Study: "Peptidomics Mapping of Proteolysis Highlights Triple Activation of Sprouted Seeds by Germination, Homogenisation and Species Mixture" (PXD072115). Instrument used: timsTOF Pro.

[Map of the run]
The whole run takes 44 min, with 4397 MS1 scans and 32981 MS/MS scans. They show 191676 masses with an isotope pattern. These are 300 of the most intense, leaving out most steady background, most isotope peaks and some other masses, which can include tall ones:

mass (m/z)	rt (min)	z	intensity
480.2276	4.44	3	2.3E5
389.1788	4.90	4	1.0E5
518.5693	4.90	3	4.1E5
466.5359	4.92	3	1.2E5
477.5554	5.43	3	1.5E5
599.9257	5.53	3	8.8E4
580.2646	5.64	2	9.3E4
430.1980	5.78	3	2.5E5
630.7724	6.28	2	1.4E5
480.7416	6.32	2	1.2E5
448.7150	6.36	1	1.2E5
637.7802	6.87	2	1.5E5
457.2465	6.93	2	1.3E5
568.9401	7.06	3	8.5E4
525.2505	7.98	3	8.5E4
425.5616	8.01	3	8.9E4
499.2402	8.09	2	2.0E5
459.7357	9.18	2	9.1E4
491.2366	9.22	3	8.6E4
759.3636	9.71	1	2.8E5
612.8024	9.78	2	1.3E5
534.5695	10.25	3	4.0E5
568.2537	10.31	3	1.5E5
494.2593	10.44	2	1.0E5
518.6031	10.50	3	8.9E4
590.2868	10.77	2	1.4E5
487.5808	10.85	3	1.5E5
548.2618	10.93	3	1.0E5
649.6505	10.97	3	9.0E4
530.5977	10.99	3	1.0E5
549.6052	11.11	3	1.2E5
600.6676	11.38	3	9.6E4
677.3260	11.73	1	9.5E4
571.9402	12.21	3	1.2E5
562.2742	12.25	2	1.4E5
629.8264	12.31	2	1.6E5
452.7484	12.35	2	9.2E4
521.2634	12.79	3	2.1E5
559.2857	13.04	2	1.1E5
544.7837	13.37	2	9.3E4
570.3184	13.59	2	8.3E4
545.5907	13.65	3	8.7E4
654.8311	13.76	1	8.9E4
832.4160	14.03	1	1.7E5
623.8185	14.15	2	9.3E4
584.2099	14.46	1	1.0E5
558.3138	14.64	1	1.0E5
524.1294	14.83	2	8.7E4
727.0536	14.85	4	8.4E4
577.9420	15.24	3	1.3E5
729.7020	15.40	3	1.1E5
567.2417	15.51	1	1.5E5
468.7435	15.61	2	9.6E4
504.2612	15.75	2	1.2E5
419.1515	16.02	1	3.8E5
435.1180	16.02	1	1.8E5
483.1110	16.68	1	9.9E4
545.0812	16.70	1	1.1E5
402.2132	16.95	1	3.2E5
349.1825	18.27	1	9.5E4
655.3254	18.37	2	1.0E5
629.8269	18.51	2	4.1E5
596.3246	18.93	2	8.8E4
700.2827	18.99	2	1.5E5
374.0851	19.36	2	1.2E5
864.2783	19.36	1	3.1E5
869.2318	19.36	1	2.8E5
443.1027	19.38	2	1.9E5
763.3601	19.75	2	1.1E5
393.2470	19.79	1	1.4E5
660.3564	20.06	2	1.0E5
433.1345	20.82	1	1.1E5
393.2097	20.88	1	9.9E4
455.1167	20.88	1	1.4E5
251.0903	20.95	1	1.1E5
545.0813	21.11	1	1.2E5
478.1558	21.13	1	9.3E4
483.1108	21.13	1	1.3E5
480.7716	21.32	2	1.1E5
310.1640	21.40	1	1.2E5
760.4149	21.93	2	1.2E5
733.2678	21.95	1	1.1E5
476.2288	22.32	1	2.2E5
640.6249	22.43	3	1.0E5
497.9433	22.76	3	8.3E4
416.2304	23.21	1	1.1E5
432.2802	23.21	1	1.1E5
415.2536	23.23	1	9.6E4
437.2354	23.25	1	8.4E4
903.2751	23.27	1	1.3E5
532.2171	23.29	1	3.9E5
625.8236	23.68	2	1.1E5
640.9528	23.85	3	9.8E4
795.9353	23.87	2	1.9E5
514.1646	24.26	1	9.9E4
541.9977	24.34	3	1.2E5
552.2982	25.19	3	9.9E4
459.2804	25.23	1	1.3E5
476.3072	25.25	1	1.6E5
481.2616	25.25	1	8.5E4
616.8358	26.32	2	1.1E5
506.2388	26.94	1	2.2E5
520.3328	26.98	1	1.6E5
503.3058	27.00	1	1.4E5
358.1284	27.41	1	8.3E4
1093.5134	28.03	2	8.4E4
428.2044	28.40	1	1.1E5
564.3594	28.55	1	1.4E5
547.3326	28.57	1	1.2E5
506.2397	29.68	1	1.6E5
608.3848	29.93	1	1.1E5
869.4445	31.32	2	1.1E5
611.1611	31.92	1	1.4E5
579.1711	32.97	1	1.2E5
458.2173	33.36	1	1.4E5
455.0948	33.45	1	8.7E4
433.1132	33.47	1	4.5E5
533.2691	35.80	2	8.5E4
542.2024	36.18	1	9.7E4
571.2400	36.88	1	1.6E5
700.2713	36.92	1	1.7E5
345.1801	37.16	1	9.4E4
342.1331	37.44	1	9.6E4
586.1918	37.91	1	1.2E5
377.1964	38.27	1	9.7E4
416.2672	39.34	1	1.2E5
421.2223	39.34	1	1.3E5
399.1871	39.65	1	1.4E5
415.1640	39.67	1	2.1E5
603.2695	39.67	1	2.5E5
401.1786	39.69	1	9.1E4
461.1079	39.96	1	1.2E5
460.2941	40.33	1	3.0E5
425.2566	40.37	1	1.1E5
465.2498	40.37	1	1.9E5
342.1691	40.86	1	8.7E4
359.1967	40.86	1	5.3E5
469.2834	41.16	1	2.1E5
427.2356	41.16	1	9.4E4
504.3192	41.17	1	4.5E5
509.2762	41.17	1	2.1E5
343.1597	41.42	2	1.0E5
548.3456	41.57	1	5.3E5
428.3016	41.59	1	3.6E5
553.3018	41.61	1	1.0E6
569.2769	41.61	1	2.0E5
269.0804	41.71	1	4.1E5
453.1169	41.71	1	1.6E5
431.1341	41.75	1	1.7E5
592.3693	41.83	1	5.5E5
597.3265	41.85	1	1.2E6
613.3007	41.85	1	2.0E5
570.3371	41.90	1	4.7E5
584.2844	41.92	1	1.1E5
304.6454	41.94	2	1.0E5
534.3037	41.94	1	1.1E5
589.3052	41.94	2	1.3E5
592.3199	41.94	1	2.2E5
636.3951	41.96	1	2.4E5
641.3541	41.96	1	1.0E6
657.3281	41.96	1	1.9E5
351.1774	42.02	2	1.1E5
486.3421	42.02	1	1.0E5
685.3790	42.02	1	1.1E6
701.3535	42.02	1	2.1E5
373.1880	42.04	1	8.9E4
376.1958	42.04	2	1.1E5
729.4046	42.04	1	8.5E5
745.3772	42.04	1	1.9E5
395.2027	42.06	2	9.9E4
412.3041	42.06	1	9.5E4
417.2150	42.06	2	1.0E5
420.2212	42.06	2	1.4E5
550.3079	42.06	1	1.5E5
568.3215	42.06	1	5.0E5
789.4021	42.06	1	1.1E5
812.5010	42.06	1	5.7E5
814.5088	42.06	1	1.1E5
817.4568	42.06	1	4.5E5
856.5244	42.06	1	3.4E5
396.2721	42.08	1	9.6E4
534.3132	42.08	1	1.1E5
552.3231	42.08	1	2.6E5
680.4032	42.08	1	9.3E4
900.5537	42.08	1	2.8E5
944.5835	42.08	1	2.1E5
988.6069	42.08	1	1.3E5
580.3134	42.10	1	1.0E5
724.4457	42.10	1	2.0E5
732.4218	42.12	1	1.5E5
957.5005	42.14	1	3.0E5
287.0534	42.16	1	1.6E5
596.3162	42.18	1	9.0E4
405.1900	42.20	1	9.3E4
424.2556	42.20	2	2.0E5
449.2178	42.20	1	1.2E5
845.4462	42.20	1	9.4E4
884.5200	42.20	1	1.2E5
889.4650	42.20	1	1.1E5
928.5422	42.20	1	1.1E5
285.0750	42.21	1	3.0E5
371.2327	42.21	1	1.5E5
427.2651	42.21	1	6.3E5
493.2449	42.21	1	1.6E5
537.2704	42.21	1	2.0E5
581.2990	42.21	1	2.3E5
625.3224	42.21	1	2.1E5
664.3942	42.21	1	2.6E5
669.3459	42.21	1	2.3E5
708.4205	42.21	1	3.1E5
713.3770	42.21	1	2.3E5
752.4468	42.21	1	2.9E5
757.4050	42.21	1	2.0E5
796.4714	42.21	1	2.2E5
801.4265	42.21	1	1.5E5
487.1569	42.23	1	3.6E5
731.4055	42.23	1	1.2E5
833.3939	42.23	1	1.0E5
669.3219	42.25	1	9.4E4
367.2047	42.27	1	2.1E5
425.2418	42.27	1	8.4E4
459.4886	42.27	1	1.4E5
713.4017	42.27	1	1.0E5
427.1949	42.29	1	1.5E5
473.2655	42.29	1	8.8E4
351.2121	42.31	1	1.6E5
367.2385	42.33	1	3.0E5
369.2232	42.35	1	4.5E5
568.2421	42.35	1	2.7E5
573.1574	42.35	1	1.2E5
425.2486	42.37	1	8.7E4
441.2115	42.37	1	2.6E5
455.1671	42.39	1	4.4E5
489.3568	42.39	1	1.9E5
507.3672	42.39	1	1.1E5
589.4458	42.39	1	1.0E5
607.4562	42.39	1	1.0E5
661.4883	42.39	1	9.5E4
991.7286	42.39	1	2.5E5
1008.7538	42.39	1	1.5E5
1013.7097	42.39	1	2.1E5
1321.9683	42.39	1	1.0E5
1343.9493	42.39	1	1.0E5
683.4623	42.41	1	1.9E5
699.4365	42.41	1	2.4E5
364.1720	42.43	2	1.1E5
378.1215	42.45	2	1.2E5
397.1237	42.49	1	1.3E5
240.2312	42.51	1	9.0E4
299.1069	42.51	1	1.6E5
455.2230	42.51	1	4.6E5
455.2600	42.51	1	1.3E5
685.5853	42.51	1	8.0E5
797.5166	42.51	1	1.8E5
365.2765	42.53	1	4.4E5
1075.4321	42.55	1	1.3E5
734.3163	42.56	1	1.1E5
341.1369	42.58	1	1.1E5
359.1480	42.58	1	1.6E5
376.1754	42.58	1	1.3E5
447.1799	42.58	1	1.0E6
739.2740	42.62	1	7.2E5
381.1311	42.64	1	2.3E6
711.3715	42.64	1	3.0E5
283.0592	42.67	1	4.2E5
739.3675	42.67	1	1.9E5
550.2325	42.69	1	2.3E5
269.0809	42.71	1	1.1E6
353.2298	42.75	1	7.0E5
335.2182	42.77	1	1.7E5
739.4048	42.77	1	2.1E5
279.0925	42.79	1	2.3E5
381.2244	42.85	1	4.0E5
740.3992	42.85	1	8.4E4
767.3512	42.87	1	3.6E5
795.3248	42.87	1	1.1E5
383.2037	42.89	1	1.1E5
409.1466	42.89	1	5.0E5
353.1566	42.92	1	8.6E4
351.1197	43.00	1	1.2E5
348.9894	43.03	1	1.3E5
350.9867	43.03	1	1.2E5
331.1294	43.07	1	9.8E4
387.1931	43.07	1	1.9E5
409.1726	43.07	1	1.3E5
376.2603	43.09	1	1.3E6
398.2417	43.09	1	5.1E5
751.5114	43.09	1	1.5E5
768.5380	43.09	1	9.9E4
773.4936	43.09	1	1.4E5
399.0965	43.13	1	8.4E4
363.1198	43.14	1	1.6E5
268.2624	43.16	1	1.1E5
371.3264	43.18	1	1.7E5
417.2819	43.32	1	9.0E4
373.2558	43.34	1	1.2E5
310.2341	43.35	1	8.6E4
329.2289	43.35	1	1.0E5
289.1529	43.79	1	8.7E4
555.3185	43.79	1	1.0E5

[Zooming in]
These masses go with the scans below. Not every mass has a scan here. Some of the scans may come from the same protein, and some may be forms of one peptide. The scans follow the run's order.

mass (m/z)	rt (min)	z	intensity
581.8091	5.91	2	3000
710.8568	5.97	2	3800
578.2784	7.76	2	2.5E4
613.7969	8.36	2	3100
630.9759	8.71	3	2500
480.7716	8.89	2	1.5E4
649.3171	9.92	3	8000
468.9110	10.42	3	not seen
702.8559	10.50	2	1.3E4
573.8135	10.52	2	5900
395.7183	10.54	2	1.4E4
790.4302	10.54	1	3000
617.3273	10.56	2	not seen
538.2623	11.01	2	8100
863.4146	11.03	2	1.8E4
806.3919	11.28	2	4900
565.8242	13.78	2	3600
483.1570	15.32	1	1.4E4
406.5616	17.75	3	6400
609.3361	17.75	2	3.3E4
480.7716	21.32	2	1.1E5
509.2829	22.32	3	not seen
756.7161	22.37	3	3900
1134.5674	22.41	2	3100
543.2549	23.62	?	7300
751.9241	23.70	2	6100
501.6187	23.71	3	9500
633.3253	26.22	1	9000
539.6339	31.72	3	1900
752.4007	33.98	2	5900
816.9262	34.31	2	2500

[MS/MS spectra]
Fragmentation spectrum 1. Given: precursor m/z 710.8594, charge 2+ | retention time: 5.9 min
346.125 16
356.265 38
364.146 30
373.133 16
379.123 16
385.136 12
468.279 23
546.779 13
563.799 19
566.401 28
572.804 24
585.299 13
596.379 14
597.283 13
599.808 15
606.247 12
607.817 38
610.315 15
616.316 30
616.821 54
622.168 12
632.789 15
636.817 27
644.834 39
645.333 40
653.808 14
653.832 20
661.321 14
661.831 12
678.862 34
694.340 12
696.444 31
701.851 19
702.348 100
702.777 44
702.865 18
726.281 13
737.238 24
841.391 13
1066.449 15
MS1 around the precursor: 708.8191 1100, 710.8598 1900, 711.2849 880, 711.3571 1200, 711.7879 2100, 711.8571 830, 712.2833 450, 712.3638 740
Annotated peaks:
ion	m/z
y(4)	364.146
y(7)	726.281
y(11)++	597.283
y(12)++	661.321
b(3)	356.265
b(5)	566.401
b(10)++	572.804
b(11)++	616.316
b(12)++	644.834
b(10)-H2O++	563.799
b(11)-NH3++	607.817
prec-CH4SO++	678.862
prec-H2O++	701.851
prec-NH3++	702.348
internal KPIE	468.279
b(12)++ isotope	645.333
Peptide call: VKKPIENM(ox)TSSGN
Confidence in the match: 99%
Protein: Seed biotin-containing protein SBP65 (LOC101504303, A0A1S2XET4)

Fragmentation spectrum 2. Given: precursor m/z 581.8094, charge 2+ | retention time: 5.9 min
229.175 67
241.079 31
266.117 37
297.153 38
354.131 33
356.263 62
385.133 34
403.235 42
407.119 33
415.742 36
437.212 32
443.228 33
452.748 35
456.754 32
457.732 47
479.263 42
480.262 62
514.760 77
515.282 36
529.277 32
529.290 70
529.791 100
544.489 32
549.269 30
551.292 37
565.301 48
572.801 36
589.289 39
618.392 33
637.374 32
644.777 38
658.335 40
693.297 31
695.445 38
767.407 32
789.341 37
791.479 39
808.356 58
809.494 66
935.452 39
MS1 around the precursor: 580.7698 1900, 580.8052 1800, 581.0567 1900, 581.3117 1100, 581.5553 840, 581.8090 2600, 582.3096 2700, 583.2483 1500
Annotated peaks:
ion	m/z
y(3)	354.131
y(8)	935.452
b(3)	356.263
b(6)	695.445
b(7)	809.494
b(9)++	529.290
y(7)-H2O	789.341
b(7)-H2O	791.479
prec-H2O++	572.801
Peptide call: VKKPIENM(ox)TS
Confidence in the match: 99%
Protein: Seed biotin-containing protein SBP65 (LOC101504303, A0A1S2XET4)

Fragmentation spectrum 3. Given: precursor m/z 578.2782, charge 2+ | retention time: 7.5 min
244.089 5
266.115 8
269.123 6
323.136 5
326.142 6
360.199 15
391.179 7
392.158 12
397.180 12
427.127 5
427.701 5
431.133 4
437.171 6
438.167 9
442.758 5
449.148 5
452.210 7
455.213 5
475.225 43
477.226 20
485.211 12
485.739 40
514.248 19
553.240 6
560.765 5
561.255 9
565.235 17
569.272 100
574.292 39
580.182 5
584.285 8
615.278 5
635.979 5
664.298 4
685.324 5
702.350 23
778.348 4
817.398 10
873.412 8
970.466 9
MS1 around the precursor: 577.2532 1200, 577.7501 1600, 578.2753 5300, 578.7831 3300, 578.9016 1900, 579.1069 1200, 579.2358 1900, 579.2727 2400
Annotated peaks:
ion	m/z
y(3)	360.199
y(4)	475.225
y(5)	574.292
y(6)	702.350
y(8)	873.412
y(9)	970.466
y(9)++	485.739
y(10)++	514.248
y(6)-NH3	685.324
y(9)-NH3++	477.226
b(3)-NH3	266.115
b(4)-NH3	323.136
b(6)-NH3	565.235
b(7)-NH3	664.298
b(8)-H2O	778.348
prec-H2O++	569.272
internal PGN	269.123
internal GPGN	326.142
internal PGNQ	397.180
Peptide call: QGPGNQVDQGR
Confidence in the match: 99%
Protein: Seed biotin-containing protein SBP65 (LOC101504303, A0A1S2XET4)

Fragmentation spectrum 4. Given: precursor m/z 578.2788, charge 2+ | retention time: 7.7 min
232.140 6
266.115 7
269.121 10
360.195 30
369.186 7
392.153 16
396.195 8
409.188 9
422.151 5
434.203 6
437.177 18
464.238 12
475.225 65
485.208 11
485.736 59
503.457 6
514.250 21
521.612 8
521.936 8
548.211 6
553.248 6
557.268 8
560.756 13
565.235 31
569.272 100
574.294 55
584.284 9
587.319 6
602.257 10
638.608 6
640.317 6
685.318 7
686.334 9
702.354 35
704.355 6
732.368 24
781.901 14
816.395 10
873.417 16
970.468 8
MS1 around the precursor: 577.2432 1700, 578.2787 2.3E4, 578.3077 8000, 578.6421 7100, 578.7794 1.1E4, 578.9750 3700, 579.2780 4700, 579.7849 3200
Same precursor as scan 3 and at about the same time. Shared peaks include that scan's y(3), y(4), y(5), y(6), y(8), y(9), y(9)++ and y(10)++.
Annotated peaks:
ion	m/z
y(2)	232.140
y(3)	360.195
y(4)	475.225
y(5)	574.294
y(6)	702.354
y(7)	816.395
y(8)	873.417
y(9)	970.468
y(9)++	485.736
y(10)++	514.250
y(5)-NH3	557.268
y(6)-NH3	685.318
b(3)-NH3	266.115
b(5)-NH3	437.177
b(6)-NH3	565.235
prec-H2O++	569.272
Peptide call: QGPGNQVDQGR
Confidence in the match: 99%
Protein: Seed biotin-containing protein SBP65 (LOC101504303, A0A1S2XET4)

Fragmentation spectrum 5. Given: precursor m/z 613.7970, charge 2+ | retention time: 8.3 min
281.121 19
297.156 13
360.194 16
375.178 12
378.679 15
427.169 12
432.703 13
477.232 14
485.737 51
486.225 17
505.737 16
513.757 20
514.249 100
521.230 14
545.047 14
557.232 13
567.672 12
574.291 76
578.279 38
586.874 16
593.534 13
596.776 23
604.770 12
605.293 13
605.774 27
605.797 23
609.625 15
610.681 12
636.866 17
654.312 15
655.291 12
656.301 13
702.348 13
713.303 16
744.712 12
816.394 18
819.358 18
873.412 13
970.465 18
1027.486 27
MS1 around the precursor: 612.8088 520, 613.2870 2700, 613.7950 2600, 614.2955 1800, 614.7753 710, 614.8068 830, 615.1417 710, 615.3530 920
Against scan 4, this peptide measures about 71.04 Da heavier. Recurring here: that scan's y(3), y(5), y(6), y(7), y(8), y(9), y(9)++ and y(10)++.
Annotated peaks:
ion	m/z
y(3)	360.194
y(5)	574.291
y(6)	702.348
y(7)	816.394
y(8)	873.412
y(9)	970.465
y(9)++	485.737
y(10)	1027.486
y(10)++	514.249
y(11)++	578.279
y(10)-NH3++	505.737
Peptide call: AQGPGNQVDQGR
Confidence in the match: 99%
Protein: Seed biotin-containing protein SBP65 (LOC101504303, A0A1S2XET4)

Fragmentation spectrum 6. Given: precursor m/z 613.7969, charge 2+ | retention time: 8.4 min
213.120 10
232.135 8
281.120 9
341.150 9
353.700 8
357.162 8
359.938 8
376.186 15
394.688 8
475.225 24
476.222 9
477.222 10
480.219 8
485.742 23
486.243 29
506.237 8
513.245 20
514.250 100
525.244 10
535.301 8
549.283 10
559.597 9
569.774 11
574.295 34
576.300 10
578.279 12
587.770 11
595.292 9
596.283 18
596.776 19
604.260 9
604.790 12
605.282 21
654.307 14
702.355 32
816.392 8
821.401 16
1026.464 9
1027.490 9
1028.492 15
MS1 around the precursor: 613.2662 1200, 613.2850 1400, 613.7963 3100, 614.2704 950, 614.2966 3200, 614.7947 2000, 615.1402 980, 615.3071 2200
Same precursor as scan 5 and at about the same time. Shared peaks include that scan's y(5), y(6), y(7), y(9)++, y(10), y(10)++ and y(11)++.
Annotated peaks:
ion	m/z
y(4)	475.225
y(5)	574.295
y(6)	702.355
y(7)	816.392
y(9)++	485.742
y(10)	1027.490
y(10)++	514.250
y(11)++	578.279
b(6)	525.244
y(9)-NH3++	477.222
y(11)-NH3++	569.774
prec-H2O++	604.790
prec-NH3++	605.282
Peptide call: AQGPGNQVDQGR
Confidence in the match: 99%
Protein: Seed biotin-containing protein SBP65 (LOC101504303, A0A1S2XET4)

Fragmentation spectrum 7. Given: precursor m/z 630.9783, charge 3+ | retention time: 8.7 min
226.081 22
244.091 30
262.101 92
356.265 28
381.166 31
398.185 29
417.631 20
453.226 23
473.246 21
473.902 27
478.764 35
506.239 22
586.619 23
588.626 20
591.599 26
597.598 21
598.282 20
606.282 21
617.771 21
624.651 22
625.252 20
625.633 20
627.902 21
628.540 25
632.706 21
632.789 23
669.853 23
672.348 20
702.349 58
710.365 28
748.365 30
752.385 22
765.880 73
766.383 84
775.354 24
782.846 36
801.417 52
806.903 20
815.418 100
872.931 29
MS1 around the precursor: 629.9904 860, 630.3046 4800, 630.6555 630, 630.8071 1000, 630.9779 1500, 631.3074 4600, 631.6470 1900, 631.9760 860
Annotated peaks:
ion	m/z
y(2)	262.101
b(3)	356.265
b(8)++	478.764
b(14)++	765.880
b(15)++	815.418
b(16)++	872.931
y(2)-H2O	244.091
b(15)-NH3++	806.903
b(14)++ isotope	766.383
Peptide call: VKKPIENM(ox)TSSGNQVDQ
Confidence in the match: 90%
Protein: Seed biotin-containing protein SBP65 (LOC101504303, A0A1S2XET4)

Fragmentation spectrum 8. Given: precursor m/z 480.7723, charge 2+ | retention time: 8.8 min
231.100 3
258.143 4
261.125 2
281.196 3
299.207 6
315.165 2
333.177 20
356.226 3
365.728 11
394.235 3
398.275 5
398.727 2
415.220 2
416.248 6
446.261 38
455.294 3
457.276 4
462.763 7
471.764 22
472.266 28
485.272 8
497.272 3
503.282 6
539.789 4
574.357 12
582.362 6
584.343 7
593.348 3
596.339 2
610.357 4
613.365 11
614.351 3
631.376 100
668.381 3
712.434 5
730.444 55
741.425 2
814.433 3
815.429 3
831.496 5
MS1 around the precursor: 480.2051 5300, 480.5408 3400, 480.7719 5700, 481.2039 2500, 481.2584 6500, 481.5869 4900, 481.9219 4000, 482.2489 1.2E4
Annotated peaks:
ion	m/z
y(3)	333.177
y(4)	446.261
y(5)	574.357
y(6)	631.376
y(7)	730.444
y(7)++	365.728
y(8)	831.496
y(8)++	416.248
b(2)	231.100
b(5)++	258.143
b(8)	814.433
y(3)-H2O	315.165
y(6)-H2O	613.365
y(6)-NH3	614.351
y(7)-H2O	712.434
b(5)-H2O	497.272
b(6)-H2O	610.357
prec-H2O++	471.764
prec-NH3++	472.266
internal GKL	299.207
internal VGKL	398.275
b(8) isotope	815.429
Peptide call: ETVGKLGEK
Confidence in the match: 99%
Protein: Seed biotin-containing protein SBP65 (LOC101504303, A0A1S2XET4)

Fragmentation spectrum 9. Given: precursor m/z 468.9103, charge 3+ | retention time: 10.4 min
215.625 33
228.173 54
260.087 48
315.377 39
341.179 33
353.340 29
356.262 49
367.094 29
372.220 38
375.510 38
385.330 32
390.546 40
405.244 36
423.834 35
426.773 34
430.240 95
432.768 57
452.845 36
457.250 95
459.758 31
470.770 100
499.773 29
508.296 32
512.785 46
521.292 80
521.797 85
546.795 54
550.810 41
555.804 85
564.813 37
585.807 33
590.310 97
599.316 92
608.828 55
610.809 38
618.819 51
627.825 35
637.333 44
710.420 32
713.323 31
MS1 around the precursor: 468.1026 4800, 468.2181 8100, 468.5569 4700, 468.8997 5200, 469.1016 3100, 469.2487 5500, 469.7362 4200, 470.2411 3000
Annotated peaks:
ion	m/z
b(2)	228.173
b(3)	356.262
b(7)++	405.244
b(8)++	470.770
b(9)++	521.292
b(10)++	564.813
y(3)-NH3	260.087
b(9)-NH3++	512.785
b(10)-H2O++	555.804
b(11)-H2O++	599.316
b(12)-H2O++	627.825
b(9)++ isotope	521.797
Peptide call: VKKPIENMTSSGN
Confidence in the match: 99%
Protein: Seed biotin-containing protein SBP65 (LOC101504303, A0A1S2XET4)

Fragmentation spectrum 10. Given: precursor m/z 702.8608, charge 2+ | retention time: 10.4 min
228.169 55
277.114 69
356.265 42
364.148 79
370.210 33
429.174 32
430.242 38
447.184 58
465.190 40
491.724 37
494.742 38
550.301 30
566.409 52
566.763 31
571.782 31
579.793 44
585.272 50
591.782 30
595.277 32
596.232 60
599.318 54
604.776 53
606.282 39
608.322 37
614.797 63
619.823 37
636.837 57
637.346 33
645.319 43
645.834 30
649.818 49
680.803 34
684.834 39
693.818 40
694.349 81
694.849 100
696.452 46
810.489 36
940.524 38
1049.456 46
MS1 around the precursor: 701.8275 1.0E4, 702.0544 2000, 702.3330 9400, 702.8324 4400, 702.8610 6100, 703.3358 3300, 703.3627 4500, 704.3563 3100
Against scan 1, the neutral mass is about 16.00 Da lighter. The peaks in common include that scan's b(3), b(5) and y(4). Shifted by that mass, divided by the ion's charge: that scan's b(11)++ to 608.322, b(12)++ to 636.837.
Annotated peaks:
ion	m/z
y(3)	277.114
y(4)	364.148
y(5)	465.190
y(6)	596.232
y(10)	1049.456
b(2)	228.169
b(3)	356.265
b(5)	566.409
b(8)	940.524
b(11)++	608.322
b(12)++	636.837
y(5)-H2O	447.184
b(11)-H2O++	599.318
prec-NH3++	694.349
internal PIENM	585.272
prec-NH3++ isotope	694.849
Peptide call: VKKPIENMTSSGN
Confidence in the match: 99%
Protein: Seed biotin-containing protein SBP65 (LOC101504303, A0A1S2XET4)

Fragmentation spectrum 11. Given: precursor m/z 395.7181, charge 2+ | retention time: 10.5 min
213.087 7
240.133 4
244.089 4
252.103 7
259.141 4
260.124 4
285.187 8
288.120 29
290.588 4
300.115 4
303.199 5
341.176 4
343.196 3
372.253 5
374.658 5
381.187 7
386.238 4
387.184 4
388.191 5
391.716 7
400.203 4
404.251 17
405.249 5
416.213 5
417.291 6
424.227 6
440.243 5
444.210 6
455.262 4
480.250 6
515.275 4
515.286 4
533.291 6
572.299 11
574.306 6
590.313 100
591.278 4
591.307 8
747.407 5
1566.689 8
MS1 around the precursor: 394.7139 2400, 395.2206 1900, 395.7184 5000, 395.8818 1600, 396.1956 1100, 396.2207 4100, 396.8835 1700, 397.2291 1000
Annotated peaks:
ion	m/z
y(3)	303.199
y(4)	404.251
y(5)	533.291
y(6)	590.313
b(4)	387.184
y(4)-H2O	386.238
y(5)-H2O	515.286
y(6)-H2O	572.299
y(7)-H2O++	343.196
b(3)-H2O	240.133
internal GET	288.120
Peptide call: SIGETVGK
Confidence in the match: 99%
Protein: Seed biotin-containing protein SBP65 (LOC101504303, A0A1S2XET4)

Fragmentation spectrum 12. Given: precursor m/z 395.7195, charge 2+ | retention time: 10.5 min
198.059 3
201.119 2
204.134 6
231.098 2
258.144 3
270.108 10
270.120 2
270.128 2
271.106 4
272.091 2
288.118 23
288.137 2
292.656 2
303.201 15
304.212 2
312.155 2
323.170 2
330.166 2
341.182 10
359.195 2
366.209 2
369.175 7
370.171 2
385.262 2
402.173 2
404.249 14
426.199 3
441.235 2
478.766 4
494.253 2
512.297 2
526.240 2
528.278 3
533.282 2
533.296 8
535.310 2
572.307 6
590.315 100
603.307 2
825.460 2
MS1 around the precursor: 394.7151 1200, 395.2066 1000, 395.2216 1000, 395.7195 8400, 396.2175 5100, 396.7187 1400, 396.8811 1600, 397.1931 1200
The same precursor as scan 11 and at about the same time. Recurring here: scan 11's y(3), y(4), y(5) and y(6).
Annotated peaks:
ion	m/z
y(2)	204.134
y(3)	303.201
y(4)	404.249
y(5)	533.296
y(6)	590.315
b(2)	201.119
b(3)	258.144
y(6)-H2O	572.307
b(4)-H2O	369.175
internal ET	231.098
internal GET-H2O	270.108
internal GET	288.118
internal ETV-H2O	312.155
internal ETV	330.166
Peptide call: SIGETVGK
Confidence in the match: 99%
Protein: Seed biotin-containing protein SBP65 (LOC101504303, A0A1S2XET4)

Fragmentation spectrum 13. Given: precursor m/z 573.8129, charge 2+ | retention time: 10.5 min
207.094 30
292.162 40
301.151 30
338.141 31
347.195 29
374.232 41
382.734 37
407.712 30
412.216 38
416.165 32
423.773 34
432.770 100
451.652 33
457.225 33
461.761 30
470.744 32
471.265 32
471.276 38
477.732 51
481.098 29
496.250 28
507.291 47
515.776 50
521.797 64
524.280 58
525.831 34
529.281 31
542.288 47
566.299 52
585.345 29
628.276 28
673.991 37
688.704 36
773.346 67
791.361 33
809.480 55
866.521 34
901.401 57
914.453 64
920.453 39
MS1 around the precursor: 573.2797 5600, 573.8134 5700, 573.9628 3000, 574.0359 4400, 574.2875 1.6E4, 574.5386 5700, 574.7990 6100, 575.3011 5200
Against scan 10, the neutral mass is about 258.10 Da lighter. The two peak together, so the shorter may have broken off the longer in the ion source. Moved by the same mass: scan 10's y(5) to 207.094 (y(2) here), y(6) to 338.141 (y(3) here), y(10) to 791.361 (y(7) here).
Annotated peaks:
ion	m/z
y(2)	207.094
y(3)	338.141
y(7)	791.361
y(9)++	524.280
b(7)	809.480
y(7)-H2O	773.346
b(8)-H2O++	461.761
Peptide call: VKKPIENMTS
Confidence in the match: 70%
Protein: Seed biotin-containing protein SBP65 (LOC101504303, A0A1S2XET4), if the peptide is right

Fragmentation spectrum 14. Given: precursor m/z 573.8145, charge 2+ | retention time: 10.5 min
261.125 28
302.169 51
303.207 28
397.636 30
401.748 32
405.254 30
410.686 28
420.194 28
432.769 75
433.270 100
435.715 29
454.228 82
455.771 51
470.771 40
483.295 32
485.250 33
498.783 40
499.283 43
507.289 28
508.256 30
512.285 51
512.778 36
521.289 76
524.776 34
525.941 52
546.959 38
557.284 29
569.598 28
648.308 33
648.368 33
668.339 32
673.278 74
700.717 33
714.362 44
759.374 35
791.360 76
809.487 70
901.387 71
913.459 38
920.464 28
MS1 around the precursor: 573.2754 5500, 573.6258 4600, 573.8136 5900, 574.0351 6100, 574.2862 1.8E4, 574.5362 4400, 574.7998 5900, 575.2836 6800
Relative to scan 9, the neutral mass is about 258.09 Da lighter. The peaks in common include scan 9's b(7)++, b(8)++ and b(9)++.
Annotated peaks:
ion	m/z
y(7)	791.360
b(7)	809.487
b(7)++	405.254
b(8)++	470.771
b(9)++	521.289
b(9)-H2O++	512.285
b(9)-NH3++	512.778
internal PIEN	454.228
Peptide call: VKKPIENMTS
Confidence in the match: 80%
Protein: Seed biotin-containing protein SBP65 (LOC101504303, A0A1S2XET4), if the peptide is right

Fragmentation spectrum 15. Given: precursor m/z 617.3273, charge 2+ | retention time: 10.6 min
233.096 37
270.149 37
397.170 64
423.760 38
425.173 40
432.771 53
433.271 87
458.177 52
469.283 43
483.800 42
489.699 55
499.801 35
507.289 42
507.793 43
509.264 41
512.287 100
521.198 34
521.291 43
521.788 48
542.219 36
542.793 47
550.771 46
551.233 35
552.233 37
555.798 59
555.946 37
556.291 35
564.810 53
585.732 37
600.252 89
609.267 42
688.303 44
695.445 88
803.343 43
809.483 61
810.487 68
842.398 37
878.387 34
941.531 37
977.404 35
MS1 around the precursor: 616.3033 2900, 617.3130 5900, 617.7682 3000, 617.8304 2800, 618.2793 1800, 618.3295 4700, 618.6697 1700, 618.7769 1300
Against scan 2, the neutral mass is about 71.04 Da heavier. The peaks in common include scan 2's b(6) and b(7). Moved by the same mass, divided by the ion's charge: that scan's b(9)++ to 564.810 (b(10)++ here), y(3) to 425.173 (y(4) here).
Annotated peaks:
ion	m/z
y(4)	425.173
y(8)	878.387
b(6)	695.445
b(7)	809.483
b(9)++	521.291
b(10)++	564.810
y(5)-H2O	521.198
b(9)-H2O++	512.287
b(10)-H2O++	555.798
b(10)-NH3++	556.291
b(9)++ isotope	521.788
Peptide call: VKKPIENMTSS
Confidence in the match: 99%
Protein: Seed biotin-containing protein SBP65 (LOC101504303, A0A1S2XET4)

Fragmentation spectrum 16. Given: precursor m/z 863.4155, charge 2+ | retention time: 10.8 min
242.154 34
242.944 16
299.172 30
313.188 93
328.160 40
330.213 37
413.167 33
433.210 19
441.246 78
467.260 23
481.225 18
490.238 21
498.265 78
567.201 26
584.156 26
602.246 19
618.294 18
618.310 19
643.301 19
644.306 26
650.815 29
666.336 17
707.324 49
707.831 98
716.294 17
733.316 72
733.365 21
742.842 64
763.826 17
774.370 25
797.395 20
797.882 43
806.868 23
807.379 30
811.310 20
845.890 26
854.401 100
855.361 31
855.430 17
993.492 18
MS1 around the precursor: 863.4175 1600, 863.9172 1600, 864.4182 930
Annotated peaks:
ion	m/z
y(4)	433.210
y(5)	490.238
y(6)	618.294
y(7)	733.316
y(13)++	643.301
y(14)++	707.324
y(15)++	742.842
y(16)++	806.868
b(2)	242.154
b(3)	313.188
b(4)	441.246
b(5)	498.265
b(10)	993.492
b(16)++	797.395
y(7)-NH3	716.294
y(16)-H2O++	797.882
prec-H2O++	854.401
internal QAQ	328.160
Peptide call: IQAQGPGNQVDQGRGSN
Confidence in the match: 99%
Protein: Seed biotin-containing protein SBP65 (LOC101504303, A0A1S2XET4)

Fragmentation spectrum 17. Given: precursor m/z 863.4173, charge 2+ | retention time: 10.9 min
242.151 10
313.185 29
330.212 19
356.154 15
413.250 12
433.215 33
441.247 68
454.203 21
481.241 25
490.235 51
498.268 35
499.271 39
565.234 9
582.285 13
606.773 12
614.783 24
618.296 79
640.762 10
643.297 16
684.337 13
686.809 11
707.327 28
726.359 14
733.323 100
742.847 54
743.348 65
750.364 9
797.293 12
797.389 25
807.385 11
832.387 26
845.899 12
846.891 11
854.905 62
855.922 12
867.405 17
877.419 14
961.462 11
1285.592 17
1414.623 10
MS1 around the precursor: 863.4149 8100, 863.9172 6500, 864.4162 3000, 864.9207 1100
The same precursor as scan 16 and at about the same time. The peaks in common include that scan's b(16)++, y(4), y(5), y(6), y(7), y(13)++, y(14)++ and y(15)++.
Annotated peaks:
ion	m/z
y(4)	433.215
y(5)	490.235
y(6)	618.296
y(7)	733.323
y(8)	832.387
y(12)++	614.783
y(13)	1285.592
y(13)++	643.297
y(14)++	707.327
y(15)++	742.847
b(2)	242.151
b(3)	313.185
b(4)	441.247
b(5)	498.268
b(16)++	797.389
b(5)-NH3	481.241
b(9)-NH3	877.419
a(4)	413.250
prec-NH3++	854.905
y(15)++ isotope	743.348
Peptide call: IQAQGPGNQVDQGRGSN
Confidence in the match: 99%
Protein: Seed biotin-containing protein SBP65 (LOC101504303, A0A1S2XET4)

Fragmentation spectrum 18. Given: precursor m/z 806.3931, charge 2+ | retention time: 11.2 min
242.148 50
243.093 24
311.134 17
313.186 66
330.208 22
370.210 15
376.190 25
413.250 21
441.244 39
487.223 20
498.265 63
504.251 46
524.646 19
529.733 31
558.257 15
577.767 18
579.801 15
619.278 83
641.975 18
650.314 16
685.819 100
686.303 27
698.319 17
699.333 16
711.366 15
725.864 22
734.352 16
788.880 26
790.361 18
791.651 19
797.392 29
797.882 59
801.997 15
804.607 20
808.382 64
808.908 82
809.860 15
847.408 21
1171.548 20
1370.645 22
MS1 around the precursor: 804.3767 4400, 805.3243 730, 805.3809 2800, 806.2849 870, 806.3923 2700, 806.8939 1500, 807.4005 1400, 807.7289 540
Compared with scan 16, this peptide measures about 114.04 Da lighter. The peaks in common include that scan's b(2), b(3), b(4) and b(5). Moved by the same mass, divided by the ion's charge: scan 16's y(5) to 376.190 (y(4) here), y(6) to 504.251 (y(5) here), y(7) to 619.278 (y(6) here), y(14)++ to 650.314 (y(13)++ here), y(15)++ to 685.819 (y(14)++ here).
Annotated peaks:
ion	m/z
y(4)	376.190
y(5)	504.251
y(6)	619.278
y(12)	1171.548
y(13)++	650.314
y(14)	1370.645
y(14)++	685.819
b(2)	242.148
b(3)	313.186
b(4)	441.244
b(5)	498.265
y(5)-NH3	487.223
y(12)-NH3++	577.767
a(4)	413.250
prec-H2O++	797.392
prec-NH3++	797.882
Peptide call: IQAQGPGNQVDQGRGS
Confidence in the match: 90%
Protein: Seed biotin-containing protein SBP65 (LOC101504303, A0A1S2XET4)

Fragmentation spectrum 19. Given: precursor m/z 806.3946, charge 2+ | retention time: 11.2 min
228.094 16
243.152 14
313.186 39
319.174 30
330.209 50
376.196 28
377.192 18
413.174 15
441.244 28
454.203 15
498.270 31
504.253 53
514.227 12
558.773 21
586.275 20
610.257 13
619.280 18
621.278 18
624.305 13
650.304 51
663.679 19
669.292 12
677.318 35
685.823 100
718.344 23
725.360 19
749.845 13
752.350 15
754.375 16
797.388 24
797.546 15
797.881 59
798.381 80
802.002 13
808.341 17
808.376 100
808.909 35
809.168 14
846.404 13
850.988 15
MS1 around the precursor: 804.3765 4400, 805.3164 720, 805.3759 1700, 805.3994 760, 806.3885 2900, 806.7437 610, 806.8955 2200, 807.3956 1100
Same precursor as scan 18 and at about the same time. Recurring here: that scan's b(3), b(4), b(5), y(4), y(5), y(6), y(13)++ and y(14)++.
Annotated peaks:
ion	m/z
y(3)	319.174
y(4)	376.196
y(5)	504.253
y(6)	619.280
y(7)	718.344
y(8)	846.404
y(12)++	586.275
y(13)++	650.304
y(14)++	685.823
y(15)++	749.845
b(3)	313.186
b(4)	441.244
b(5)	498.270
b(14)++	725.360
y(14)-NH3++	677.318
prec-H2O++	797.388
prec-NH3++	797.881
prec-NH3++ isotope	798.381
Peptide call: IQAQGPGNQVDQGRGS
Confidence in the match: 99%
Protein: Seed biotin-containing protein SBP65 (LOC101504303, A0A1S2XET4)

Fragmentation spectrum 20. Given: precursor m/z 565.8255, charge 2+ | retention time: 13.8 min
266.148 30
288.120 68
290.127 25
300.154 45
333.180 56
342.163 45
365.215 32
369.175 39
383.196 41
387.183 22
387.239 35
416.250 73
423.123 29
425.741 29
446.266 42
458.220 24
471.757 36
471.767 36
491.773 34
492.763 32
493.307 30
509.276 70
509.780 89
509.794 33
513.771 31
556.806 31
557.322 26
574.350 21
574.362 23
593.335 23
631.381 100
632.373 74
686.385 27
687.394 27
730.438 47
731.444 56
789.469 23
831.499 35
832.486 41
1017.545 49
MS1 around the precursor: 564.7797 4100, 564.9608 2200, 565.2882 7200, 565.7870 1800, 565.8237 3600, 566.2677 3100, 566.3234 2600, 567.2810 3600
Against scan 8, the neutral mass is about 170.11 Da heavier. The peaks in common include that scan's y(3), y(4), y(5), y(6), y(7), y(8) and y(8)++.
Annotated peaks:
ion	m/z
y(3)	333.180
y(4)	446.266
y(5)	574.350
y(6)	631.381
y(7)	730.438
y(8)	831.499
y(8)++	416.250
y(10)	1017.545
y(10)++	509.276
b(3)	300.154
b(10)++	492.763
y(9)-H2O++	471.767
b(4)-H2O	383.196
prec-H2O++	556.806
prec-NH3++	557.322
internal GET	288.120
internal GETV	387.183
y(10)++ isotope	509.780
Peptide call: IGETVGKLGEK
Confidence in the match: 99%
Protein: Seed biotin-containing protein SBP65 (LOC101504303, A0A1S2XET4)

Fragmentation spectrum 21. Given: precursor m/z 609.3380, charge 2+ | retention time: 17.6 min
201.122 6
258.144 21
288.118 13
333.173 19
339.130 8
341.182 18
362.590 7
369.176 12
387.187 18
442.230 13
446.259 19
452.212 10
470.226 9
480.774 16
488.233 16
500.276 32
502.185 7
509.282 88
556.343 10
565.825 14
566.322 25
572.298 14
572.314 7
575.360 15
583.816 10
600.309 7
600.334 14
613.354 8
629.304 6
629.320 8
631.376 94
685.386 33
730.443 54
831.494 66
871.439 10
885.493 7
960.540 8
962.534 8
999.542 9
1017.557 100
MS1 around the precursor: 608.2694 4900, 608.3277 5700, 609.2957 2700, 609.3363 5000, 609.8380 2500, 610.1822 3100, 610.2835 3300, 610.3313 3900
Against scan 20, this peptide measures about 87.02 Da heavier. The peaks in common include scan 20's y(3), y(4), y(6), y(7), y(8), y(10) and y(10)++. Moved by the same mass: that scan's b(3) to 387.187 (b(4) here).
Annotated peaks:
ion	m/z
y(3)	333.173
y(4)	446.259
y(6)	631.376
y(7)	730.443
y(8)	831.494
y(9)	960.540
y(9)++	480.774
y(10)	1017.557
y(10)++	509.282
y(11)++	565.825
b(2)	201.122
b(3)	258.144
b(4)	387.187
b(5)	488.233
b(9)	885.493
y(5)-H2O	556.343
y(10)-H2O	999.542
y(10)-H2O++	500.276
b(4)-H2O	369.176
b(5)-H2O	470.226
prec-H2O++	600.334
internal GET	288.118
Peptide call: SIGETVGKLGEK
Confidence in the match: 99%
Protein: Seed biotin-containing protein SBP65 (LOC101504303, A0A1S2XET4)

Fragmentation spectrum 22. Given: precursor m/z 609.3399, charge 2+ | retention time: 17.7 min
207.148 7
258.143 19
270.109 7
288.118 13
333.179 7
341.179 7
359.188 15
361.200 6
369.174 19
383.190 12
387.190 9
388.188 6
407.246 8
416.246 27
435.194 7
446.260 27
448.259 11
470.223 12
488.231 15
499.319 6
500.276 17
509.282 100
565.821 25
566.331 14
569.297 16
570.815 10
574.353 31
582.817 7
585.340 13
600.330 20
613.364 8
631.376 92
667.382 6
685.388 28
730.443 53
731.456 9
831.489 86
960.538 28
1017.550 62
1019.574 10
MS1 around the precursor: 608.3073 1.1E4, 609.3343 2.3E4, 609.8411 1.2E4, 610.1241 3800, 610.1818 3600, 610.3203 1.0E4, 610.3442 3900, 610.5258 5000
The same precursor as scan 21 and at about the same time. The peaks in common include that scan's y(4), y(6), y(7), y(8), y(9), y(10), y(10)++ and y(11)++.
Annotated peaks:
ion	m/z
y(3)	333.179
y(4)	446.260
y(5)	574.353
y(6)	631.376
y(7)	730.443
y(8)	831.489
y(8)++	416.246
y(9)	960.538
y(10)	1017.550
y(10)++	509.282
y(11)++	565.821
b(3)	258.143
b(4)	387.190
b(5)	488.231
y(6)-H2O	613.364
y(8)-H2O++	407.246
y(10)-H2O++	500.276
b(4)-H2O	369.174
b(5)-H2O	470.223
b(6)-H2O	569.297
a(4)	359.188
prec-H2O++	600.330
internal GET-H2O	270.109
internal GET	288.118
Peptide call: SIGETVGKLGEK
Confidence in the match: 99%
Protein: Seed biotin-containing protein SBP65 (LOC101504303, A0A1S2XET4)

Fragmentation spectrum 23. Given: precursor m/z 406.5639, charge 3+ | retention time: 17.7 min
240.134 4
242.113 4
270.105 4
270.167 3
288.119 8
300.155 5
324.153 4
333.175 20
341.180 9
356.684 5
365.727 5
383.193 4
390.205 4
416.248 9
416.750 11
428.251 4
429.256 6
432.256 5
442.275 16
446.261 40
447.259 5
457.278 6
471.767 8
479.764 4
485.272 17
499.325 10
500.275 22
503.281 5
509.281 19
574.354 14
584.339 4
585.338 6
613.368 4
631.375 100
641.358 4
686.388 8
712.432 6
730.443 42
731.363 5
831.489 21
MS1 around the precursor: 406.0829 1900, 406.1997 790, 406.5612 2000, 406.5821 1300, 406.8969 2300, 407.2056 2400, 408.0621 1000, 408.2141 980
The same neutral mass as scan 22, at another charge and at about the same time. The peaks in common include that scan's y(3), y(4), y(5), y(6), y(7), y(8), y(8)++ and y(10)++.
Annotated peaks:
ion	m/z
y(3)	333.175
y(4)	446.261
y(5)	574.354
y(6)	631.375
y(7)	730.443
y(7)++	365.727
y(8)	831.489
y(8)++	416.248
y(10)++	509.281
b(10)++	471.767
y(4)-H2O	428.251
y(6)-H2O	613.368
y(7)-H2O	712.432
y(10)-H2O++	500.275
b(3)-H2O	240.134
internal GET-H2O	270.105
internal GET	288.119
internal IGE	300.155
Peptide call: SIGETVGKLGEK
Confidence in the match: 99%
Protein: Seed biotin-containing protein SBP65 (LOC101504303, A0A1S2XET4)

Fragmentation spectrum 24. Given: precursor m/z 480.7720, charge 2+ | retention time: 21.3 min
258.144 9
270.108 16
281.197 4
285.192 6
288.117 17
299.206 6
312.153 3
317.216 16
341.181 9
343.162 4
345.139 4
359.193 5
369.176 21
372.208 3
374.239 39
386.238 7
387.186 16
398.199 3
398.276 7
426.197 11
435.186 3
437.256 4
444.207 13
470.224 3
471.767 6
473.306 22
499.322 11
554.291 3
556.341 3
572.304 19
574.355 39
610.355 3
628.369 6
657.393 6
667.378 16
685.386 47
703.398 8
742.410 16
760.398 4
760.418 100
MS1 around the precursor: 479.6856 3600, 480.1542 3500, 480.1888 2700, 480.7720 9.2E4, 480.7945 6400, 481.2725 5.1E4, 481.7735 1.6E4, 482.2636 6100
Annotated peaks:
ion	m/z
y(6)	703.398
b(2)	258.144
b(3)	386.238
b(4)	499.322
b(5)	628.369
b(6)	685.386
y(4)-H2O	444.207
b(5)-H2O	610.355
b(6)-H2O	667.378
a(6)	657.393
prec-H2O++	471.767
Peptide call: EKKIEGEK
Confidence in the match: 65%
Also possible: ETGVKLGEK, probability 10%

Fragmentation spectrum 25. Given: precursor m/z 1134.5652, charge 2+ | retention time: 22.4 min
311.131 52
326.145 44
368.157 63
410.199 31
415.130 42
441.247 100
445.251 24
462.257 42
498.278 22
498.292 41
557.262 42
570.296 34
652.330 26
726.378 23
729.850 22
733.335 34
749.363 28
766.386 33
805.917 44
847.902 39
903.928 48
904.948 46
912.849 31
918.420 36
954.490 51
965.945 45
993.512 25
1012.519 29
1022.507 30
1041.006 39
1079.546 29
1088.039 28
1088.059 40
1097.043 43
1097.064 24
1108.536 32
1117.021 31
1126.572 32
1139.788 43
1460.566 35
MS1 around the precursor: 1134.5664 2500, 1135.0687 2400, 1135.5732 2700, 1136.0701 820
Annotated peaks:
ion	m/z
y(5)	462.257
b(4)	441.247
b(8)	766.386
b(10)	993.512
b(11)	1108.536
b(22)++	1097.064
b(8)-NH3	749.363
b(22)-H2O++	1088.039
internal GPGN	326.145
Peptide call: IQAQGPGNQVDQGRGSNVVSSIG
Confidence in the match: 90%
Protein: Seed biotin-containing protein SBP65 (LOC101504303, A0A1S2XET4)

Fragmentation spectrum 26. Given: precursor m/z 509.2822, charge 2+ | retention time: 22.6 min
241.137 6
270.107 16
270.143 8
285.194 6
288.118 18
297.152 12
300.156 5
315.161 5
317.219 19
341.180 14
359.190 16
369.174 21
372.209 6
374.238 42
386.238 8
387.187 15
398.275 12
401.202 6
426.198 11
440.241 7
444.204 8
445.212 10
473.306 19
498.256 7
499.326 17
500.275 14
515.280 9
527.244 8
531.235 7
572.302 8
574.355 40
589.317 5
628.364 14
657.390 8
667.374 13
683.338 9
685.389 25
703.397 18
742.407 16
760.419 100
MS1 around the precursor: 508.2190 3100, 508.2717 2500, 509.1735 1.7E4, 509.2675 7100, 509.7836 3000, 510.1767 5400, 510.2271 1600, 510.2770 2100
Annotated peaks:
ion	m/z
y(5)	574.355
b(3)	288.118
b(4)	387.187
b(5)	444.204
b(6)	572.302
b(7)	685.389
b(8)	742.407
y(3)-H2O	315.161
b(3)-H2O	270.107
b(4)-H2O	369.174
b(5)-H2O	426.198
b(7)-H2O	667.374
a(4)	359.190
a(7)	657.390
prec-H2O++	500.275
internal VGK	285.194
internal LGE	300.156
internal TVGK	386.238
internal VGKL	398.275
Peptide call: GETVGKLGEK
Confidence in the match: 99%
Protein: Seed biotin-containing protein SBP65 (LOC101504303, A0A1S2XET4)

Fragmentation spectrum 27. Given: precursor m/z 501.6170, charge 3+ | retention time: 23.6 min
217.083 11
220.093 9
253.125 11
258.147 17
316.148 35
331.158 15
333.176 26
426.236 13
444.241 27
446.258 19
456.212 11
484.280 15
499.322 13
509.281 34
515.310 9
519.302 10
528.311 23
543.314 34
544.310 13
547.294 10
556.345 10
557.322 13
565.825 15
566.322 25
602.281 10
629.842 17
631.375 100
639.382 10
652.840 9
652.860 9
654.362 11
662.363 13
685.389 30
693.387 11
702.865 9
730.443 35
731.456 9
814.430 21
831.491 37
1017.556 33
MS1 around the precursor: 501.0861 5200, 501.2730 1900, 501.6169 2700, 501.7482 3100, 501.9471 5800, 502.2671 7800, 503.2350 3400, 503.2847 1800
Relative to scan 23, the neutral mass is about 285.16 Da heavier. Recurring here: that scan's y(3), y(4), y(6), y(7), y(8) and y(10)++.
Annotated peaks:
ion	m/z
y(3)	333.176
y(4)	446.258
y(6)	631.375
y(7)	730.443
y(8)	831.491
y(10)	1017.556
y(10)++	509.281
y(11)++	565.825
y(13)++	652.860
b(6)	543.314
y(2)-H2O	258.147
y(3)-NH3	316.148
y(5)-H2O	556.345
y(14)-H2O++	693.387
Peptide call: VVSSIGETVGKLGEK
Confidence in the match: 99%
Protein: Seed biotin-containing protein SBP65 (LOC101504303, A0A1S2XET4)

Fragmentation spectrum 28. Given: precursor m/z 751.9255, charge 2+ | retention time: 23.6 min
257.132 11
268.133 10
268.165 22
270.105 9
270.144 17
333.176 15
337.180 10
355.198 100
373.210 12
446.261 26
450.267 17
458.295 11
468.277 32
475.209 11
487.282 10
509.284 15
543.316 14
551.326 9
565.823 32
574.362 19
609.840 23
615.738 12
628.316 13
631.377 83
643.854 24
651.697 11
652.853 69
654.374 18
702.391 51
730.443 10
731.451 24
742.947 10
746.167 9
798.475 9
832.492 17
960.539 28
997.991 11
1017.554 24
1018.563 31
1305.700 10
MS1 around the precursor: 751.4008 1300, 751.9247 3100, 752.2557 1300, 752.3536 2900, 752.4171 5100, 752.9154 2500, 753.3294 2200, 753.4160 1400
Same neutral mass as scan 27, in a different charge state and at about the same time. Recurring here: that scan's y(3), y(4), y(6), y(7), y(10), y(10)++, y(11)++ and y(13)++.
Annotated peaks:
ion	m/z
y(3)	333.176
y(4)	446.261
y(5)	574.362
y(6)	631.377
y(7)	730.443
y(9)	960.539
y(10)	1017.554
y(10)++	509.284
y(11)++	565.823
y(13)++	652.853
y(14)++	702.391
b(4)	373.210
b(6)	543.316
y(13)-H2O++	643.854
b(3)-H2O	268.165
b(4)-H2O	355.198
b(5)-H2O	468.277
Peptide call: VVSSIGETVGKLGEK
Confidence in the match: 99%
Protein: Seed biotin-containing protein SBP65 (LOC101504303, A0A1S2XET4)

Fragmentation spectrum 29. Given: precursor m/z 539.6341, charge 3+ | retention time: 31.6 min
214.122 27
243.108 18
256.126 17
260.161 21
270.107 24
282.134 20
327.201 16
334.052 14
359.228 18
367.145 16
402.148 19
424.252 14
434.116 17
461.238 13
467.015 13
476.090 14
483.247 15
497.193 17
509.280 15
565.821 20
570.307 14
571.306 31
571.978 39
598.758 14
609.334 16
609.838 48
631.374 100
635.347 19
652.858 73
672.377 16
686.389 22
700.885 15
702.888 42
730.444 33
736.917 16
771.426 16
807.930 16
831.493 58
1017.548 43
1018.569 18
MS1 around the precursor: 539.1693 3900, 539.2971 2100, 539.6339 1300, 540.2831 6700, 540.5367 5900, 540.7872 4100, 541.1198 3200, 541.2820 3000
Compared with scan 28, the neutral mass is about 114.04 Da heavier. Shared peaks include scan 28's y(6), y(7), y(10), y(10)++, y(11)++ and y(13)++.
Annotated peaks:
ion	m/z
y(6)	631.374
y(7)	730.444
y(8)	831.493
y(10)	1017.548
y(10)++	509.280
y(11)++	565.821
y(12)++	609.334
y(13)++	652.858
b(2)	214.122
Peptide call: NVVSSIGETVGKLGEK
Confidence in the match: 99%
Protein: Seed biotin-containing protein SBP65 (LOC101504303, A0A1S2XET4)

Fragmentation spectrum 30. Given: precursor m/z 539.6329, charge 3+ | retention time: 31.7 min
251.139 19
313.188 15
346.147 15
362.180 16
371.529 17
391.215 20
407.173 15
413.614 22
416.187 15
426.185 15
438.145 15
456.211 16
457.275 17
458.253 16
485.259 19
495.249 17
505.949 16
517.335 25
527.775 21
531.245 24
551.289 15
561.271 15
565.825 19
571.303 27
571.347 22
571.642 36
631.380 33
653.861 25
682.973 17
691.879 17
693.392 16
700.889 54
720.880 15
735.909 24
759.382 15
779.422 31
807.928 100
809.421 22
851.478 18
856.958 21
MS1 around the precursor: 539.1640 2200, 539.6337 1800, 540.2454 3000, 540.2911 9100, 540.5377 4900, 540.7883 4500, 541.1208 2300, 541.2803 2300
Annotated peaks:
ion	m/z
y(6)	631.380
y(11)++	565.825
b(3)	313.188
y(14)-H2O++	693.392
Peptide call: NVVSSIGETVGKLGEK
Confidence in the match: 35%
Protein: Seed biotin-containing protein SBP65 (LOC101504303, A0A1S2XET4), if the peptide is right

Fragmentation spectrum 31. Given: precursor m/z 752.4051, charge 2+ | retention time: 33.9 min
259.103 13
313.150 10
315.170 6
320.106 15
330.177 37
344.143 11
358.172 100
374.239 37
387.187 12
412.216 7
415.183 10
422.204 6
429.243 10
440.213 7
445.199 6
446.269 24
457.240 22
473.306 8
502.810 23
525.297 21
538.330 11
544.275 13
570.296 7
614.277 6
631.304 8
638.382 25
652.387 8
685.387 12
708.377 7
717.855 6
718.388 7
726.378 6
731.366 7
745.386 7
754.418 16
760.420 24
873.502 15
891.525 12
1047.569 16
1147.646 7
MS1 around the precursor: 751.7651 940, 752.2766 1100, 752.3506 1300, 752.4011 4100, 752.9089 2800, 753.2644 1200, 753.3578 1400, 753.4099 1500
Annotated peaks:
ion	m/z
y(4)	374.239
y(5)	473.306
y(8)	760.420
y(9)	873.502
y(11)	1047.569
b(3)	259.103
b(4)	358.172
b(5)	457.240
b(6)	544.275
b(7)	631.304
y(7)-H2O	685.387
b(5)-NH3	440.213
b(7)-NH3	614.277
b(8)-H2O	726.378
a(4)	330.177
a(5)	429.243
internal SIGE	387.187
Peptide call: GSNVVSSIGETVGKLG
Confidence in the match: 99%
Protein: Seed biotin-containing protein SBP65 (LOC101504303, A0A1S2XET4)

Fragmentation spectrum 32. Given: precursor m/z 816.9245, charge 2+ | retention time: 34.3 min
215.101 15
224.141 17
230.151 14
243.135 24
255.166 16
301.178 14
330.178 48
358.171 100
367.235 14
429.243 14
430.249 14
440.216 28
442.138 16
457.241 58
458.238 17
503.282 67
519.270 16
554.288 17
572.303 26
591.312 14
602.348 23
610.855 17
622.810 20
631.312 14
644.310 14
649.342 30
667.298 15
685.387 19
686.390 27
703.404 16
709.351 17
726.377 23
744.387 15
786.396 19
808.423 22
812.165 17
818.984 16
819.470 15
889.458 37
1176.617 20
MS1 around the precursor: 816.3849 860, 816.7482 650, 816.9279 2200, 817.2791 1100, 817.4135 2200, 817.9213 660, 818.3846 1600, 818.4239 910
Against scan 31, the neutral mass is about 129.04 Da heavier. Recurring here: scan 31's b(4), b(5) and b(7). Shifted by that mass: that scan's y(4) to 503.282 (y(5) here), y(5) to 602.348 (y(6) here), y(8) to 889.458 (y(9) here), y(11) to 1176.617 (y(12) here).
Annotated peaks:
ion	m/z
y(5)	503.282
y(6)	602.348
y(7)	703.404
y(9)	889.458
y(12)	1176.617
b(4)	358.171
b(5)	457.241
b(7)	631.312
b(8)	744.387
y(7)-H2O	685.387
b(5)-NH3	440.216
b(8)-H2O	726.377
b(14)-H2O++	649.342
a(4)	330.178
a(5)	429.243
prec-NH3++	808.423
Peptide call: GSNVVSSIGETVGKLGE
Confidence in the match: 90%
Protein: Seed biotin-containing protein SBP65 (LOC101504303, A0A1S2XET4)

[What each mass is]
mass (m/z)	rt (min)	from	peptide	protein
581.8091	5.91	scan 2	VKKPIENM(ox)TS	Seed biotin-containing protein SBP65 (A0A1S2XET4)
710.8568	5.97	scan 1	VKKPIENM(ox)TSSGN	Seed biotin-containing protein SBP65 (A0A1S2XET4)
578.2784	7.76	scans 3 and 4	QGPGNQVDQGR	Seed biotin-containing protein SBP65 (A0A1S2XET4)
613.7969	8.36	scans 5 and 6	AQGPGNQVDQGR	Seed biotin-containing protein SBP65 (A0A1S2XET4)
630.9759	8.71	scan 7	VKKPIENM(ox)TSSGNQVDQ	Seed biotin-containing protein SBP65 (A0A1S2XET4)
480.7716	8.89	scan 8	ETVGKLGEK	Seed biotin-containing protein SBP65 (A0A1S2XET4)
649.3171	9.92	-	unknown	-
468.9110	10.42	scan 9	VKKPIENMTSSGN	Seed biotin-containing protein SBP65 (A0A1S2XET4)
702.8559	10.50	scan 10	VKKPIENMTSSGN	Seed biotin-containing protein SBP65 (A0A1S2XET4)
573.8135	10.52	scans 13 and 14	VKKPIENMTS (uncertain)	Seed biotin-containing protein SBP65 (A0A1S2XET4), if the peptide is right
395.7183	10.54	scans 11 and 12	SIGETVGK	Seed biotin-containing protein SBP65 (A0A1S2XET4)
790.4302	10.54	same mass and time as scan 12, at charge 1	SIGETVGK	Seed biotin-containing protein SBP65 (A0A1S2XET4)
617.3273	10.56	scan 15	VKKPIENMTSS	Seed biotin-containing protein SBP65 (A0A1S2XET4)
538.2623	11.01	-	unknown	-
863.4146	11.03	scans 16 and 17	IQAQGPGNQVDQGRGSN	Seed biotin-containing protein SBP65 (A0A1S2XET4)
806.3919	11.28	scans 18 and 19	IQAQGPGNQVDQGRGS	Seed biotin-containing protein SBP65 (A0A1S2XET4)
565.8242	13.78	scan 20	IGETVGKLGEK	Seed biotin-containing protein SBP65 (A0A1S2XET4)
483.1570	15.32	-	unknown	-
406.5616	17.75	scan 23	SIGETVGKLGEK	Seed biotin-containing protein SBP65 (A0A1S2XET4)
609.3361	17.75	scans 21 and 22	SIGETVGKLGEK	Seed biotin-containing protein SBP65 (A0A1S2XET4)
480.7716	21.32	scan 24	EKKIEGEK (uncertain)	-
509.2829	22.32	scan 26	GETVGKLGEK	Seed biotin-containing protein SBP65 (A0A1S2XET4)
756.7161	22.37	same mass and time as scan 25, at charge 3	IQAQGPGNQVDQGRGSNVVSSIG	Seed biotin-containing protein SBP65 (A0A1S2XET4)
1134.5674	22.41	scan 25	IQAQGPGNQVDQGRGSNVVSSIG	Seed biotin-containing protein SBP65 (A0A1S2XET4)
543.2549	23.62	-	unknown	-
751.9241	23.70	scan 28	VVSSIGETVGKLGEK	Seed biotin-containing protein SBP65 (A0A1S2XET4)
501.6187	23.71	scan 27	VVSSIGETVGKLGEK	Seed biotin-containing protein SBP65 (A0A1S2XET4)
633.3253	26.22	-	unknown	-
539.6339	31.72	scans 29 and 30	NVVSSIGETVGKLGEK	Seed biotin-containing protein SBP65 (A0A1S2XET4)
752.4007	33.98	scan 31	GSNVVSSIGETVGKLG	Seed biotin-containing protein SBP65 (A0A1S2XET4)
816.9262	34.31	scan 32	GSNVVSSIGETVGKLGE	Seed biotin-containing protein SBP65 (A0A1S2XET4)

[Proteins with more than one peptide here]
- Scans 1, 2, 3, 4, 5, 6, 7, 8, 9, 10, 11, 12, 15, 16, 17, 18, 19, 20, 21, 22, 23, 25, 26, 27, 28, 29, 31 and 32: 18 peptides of Seed biotin-containing protein SBP65 (LOC101504303, A0A1S2XET4). These scans cover residues 475-523 of its 667 residues. Scans 13, 14 and 30 may belong here too.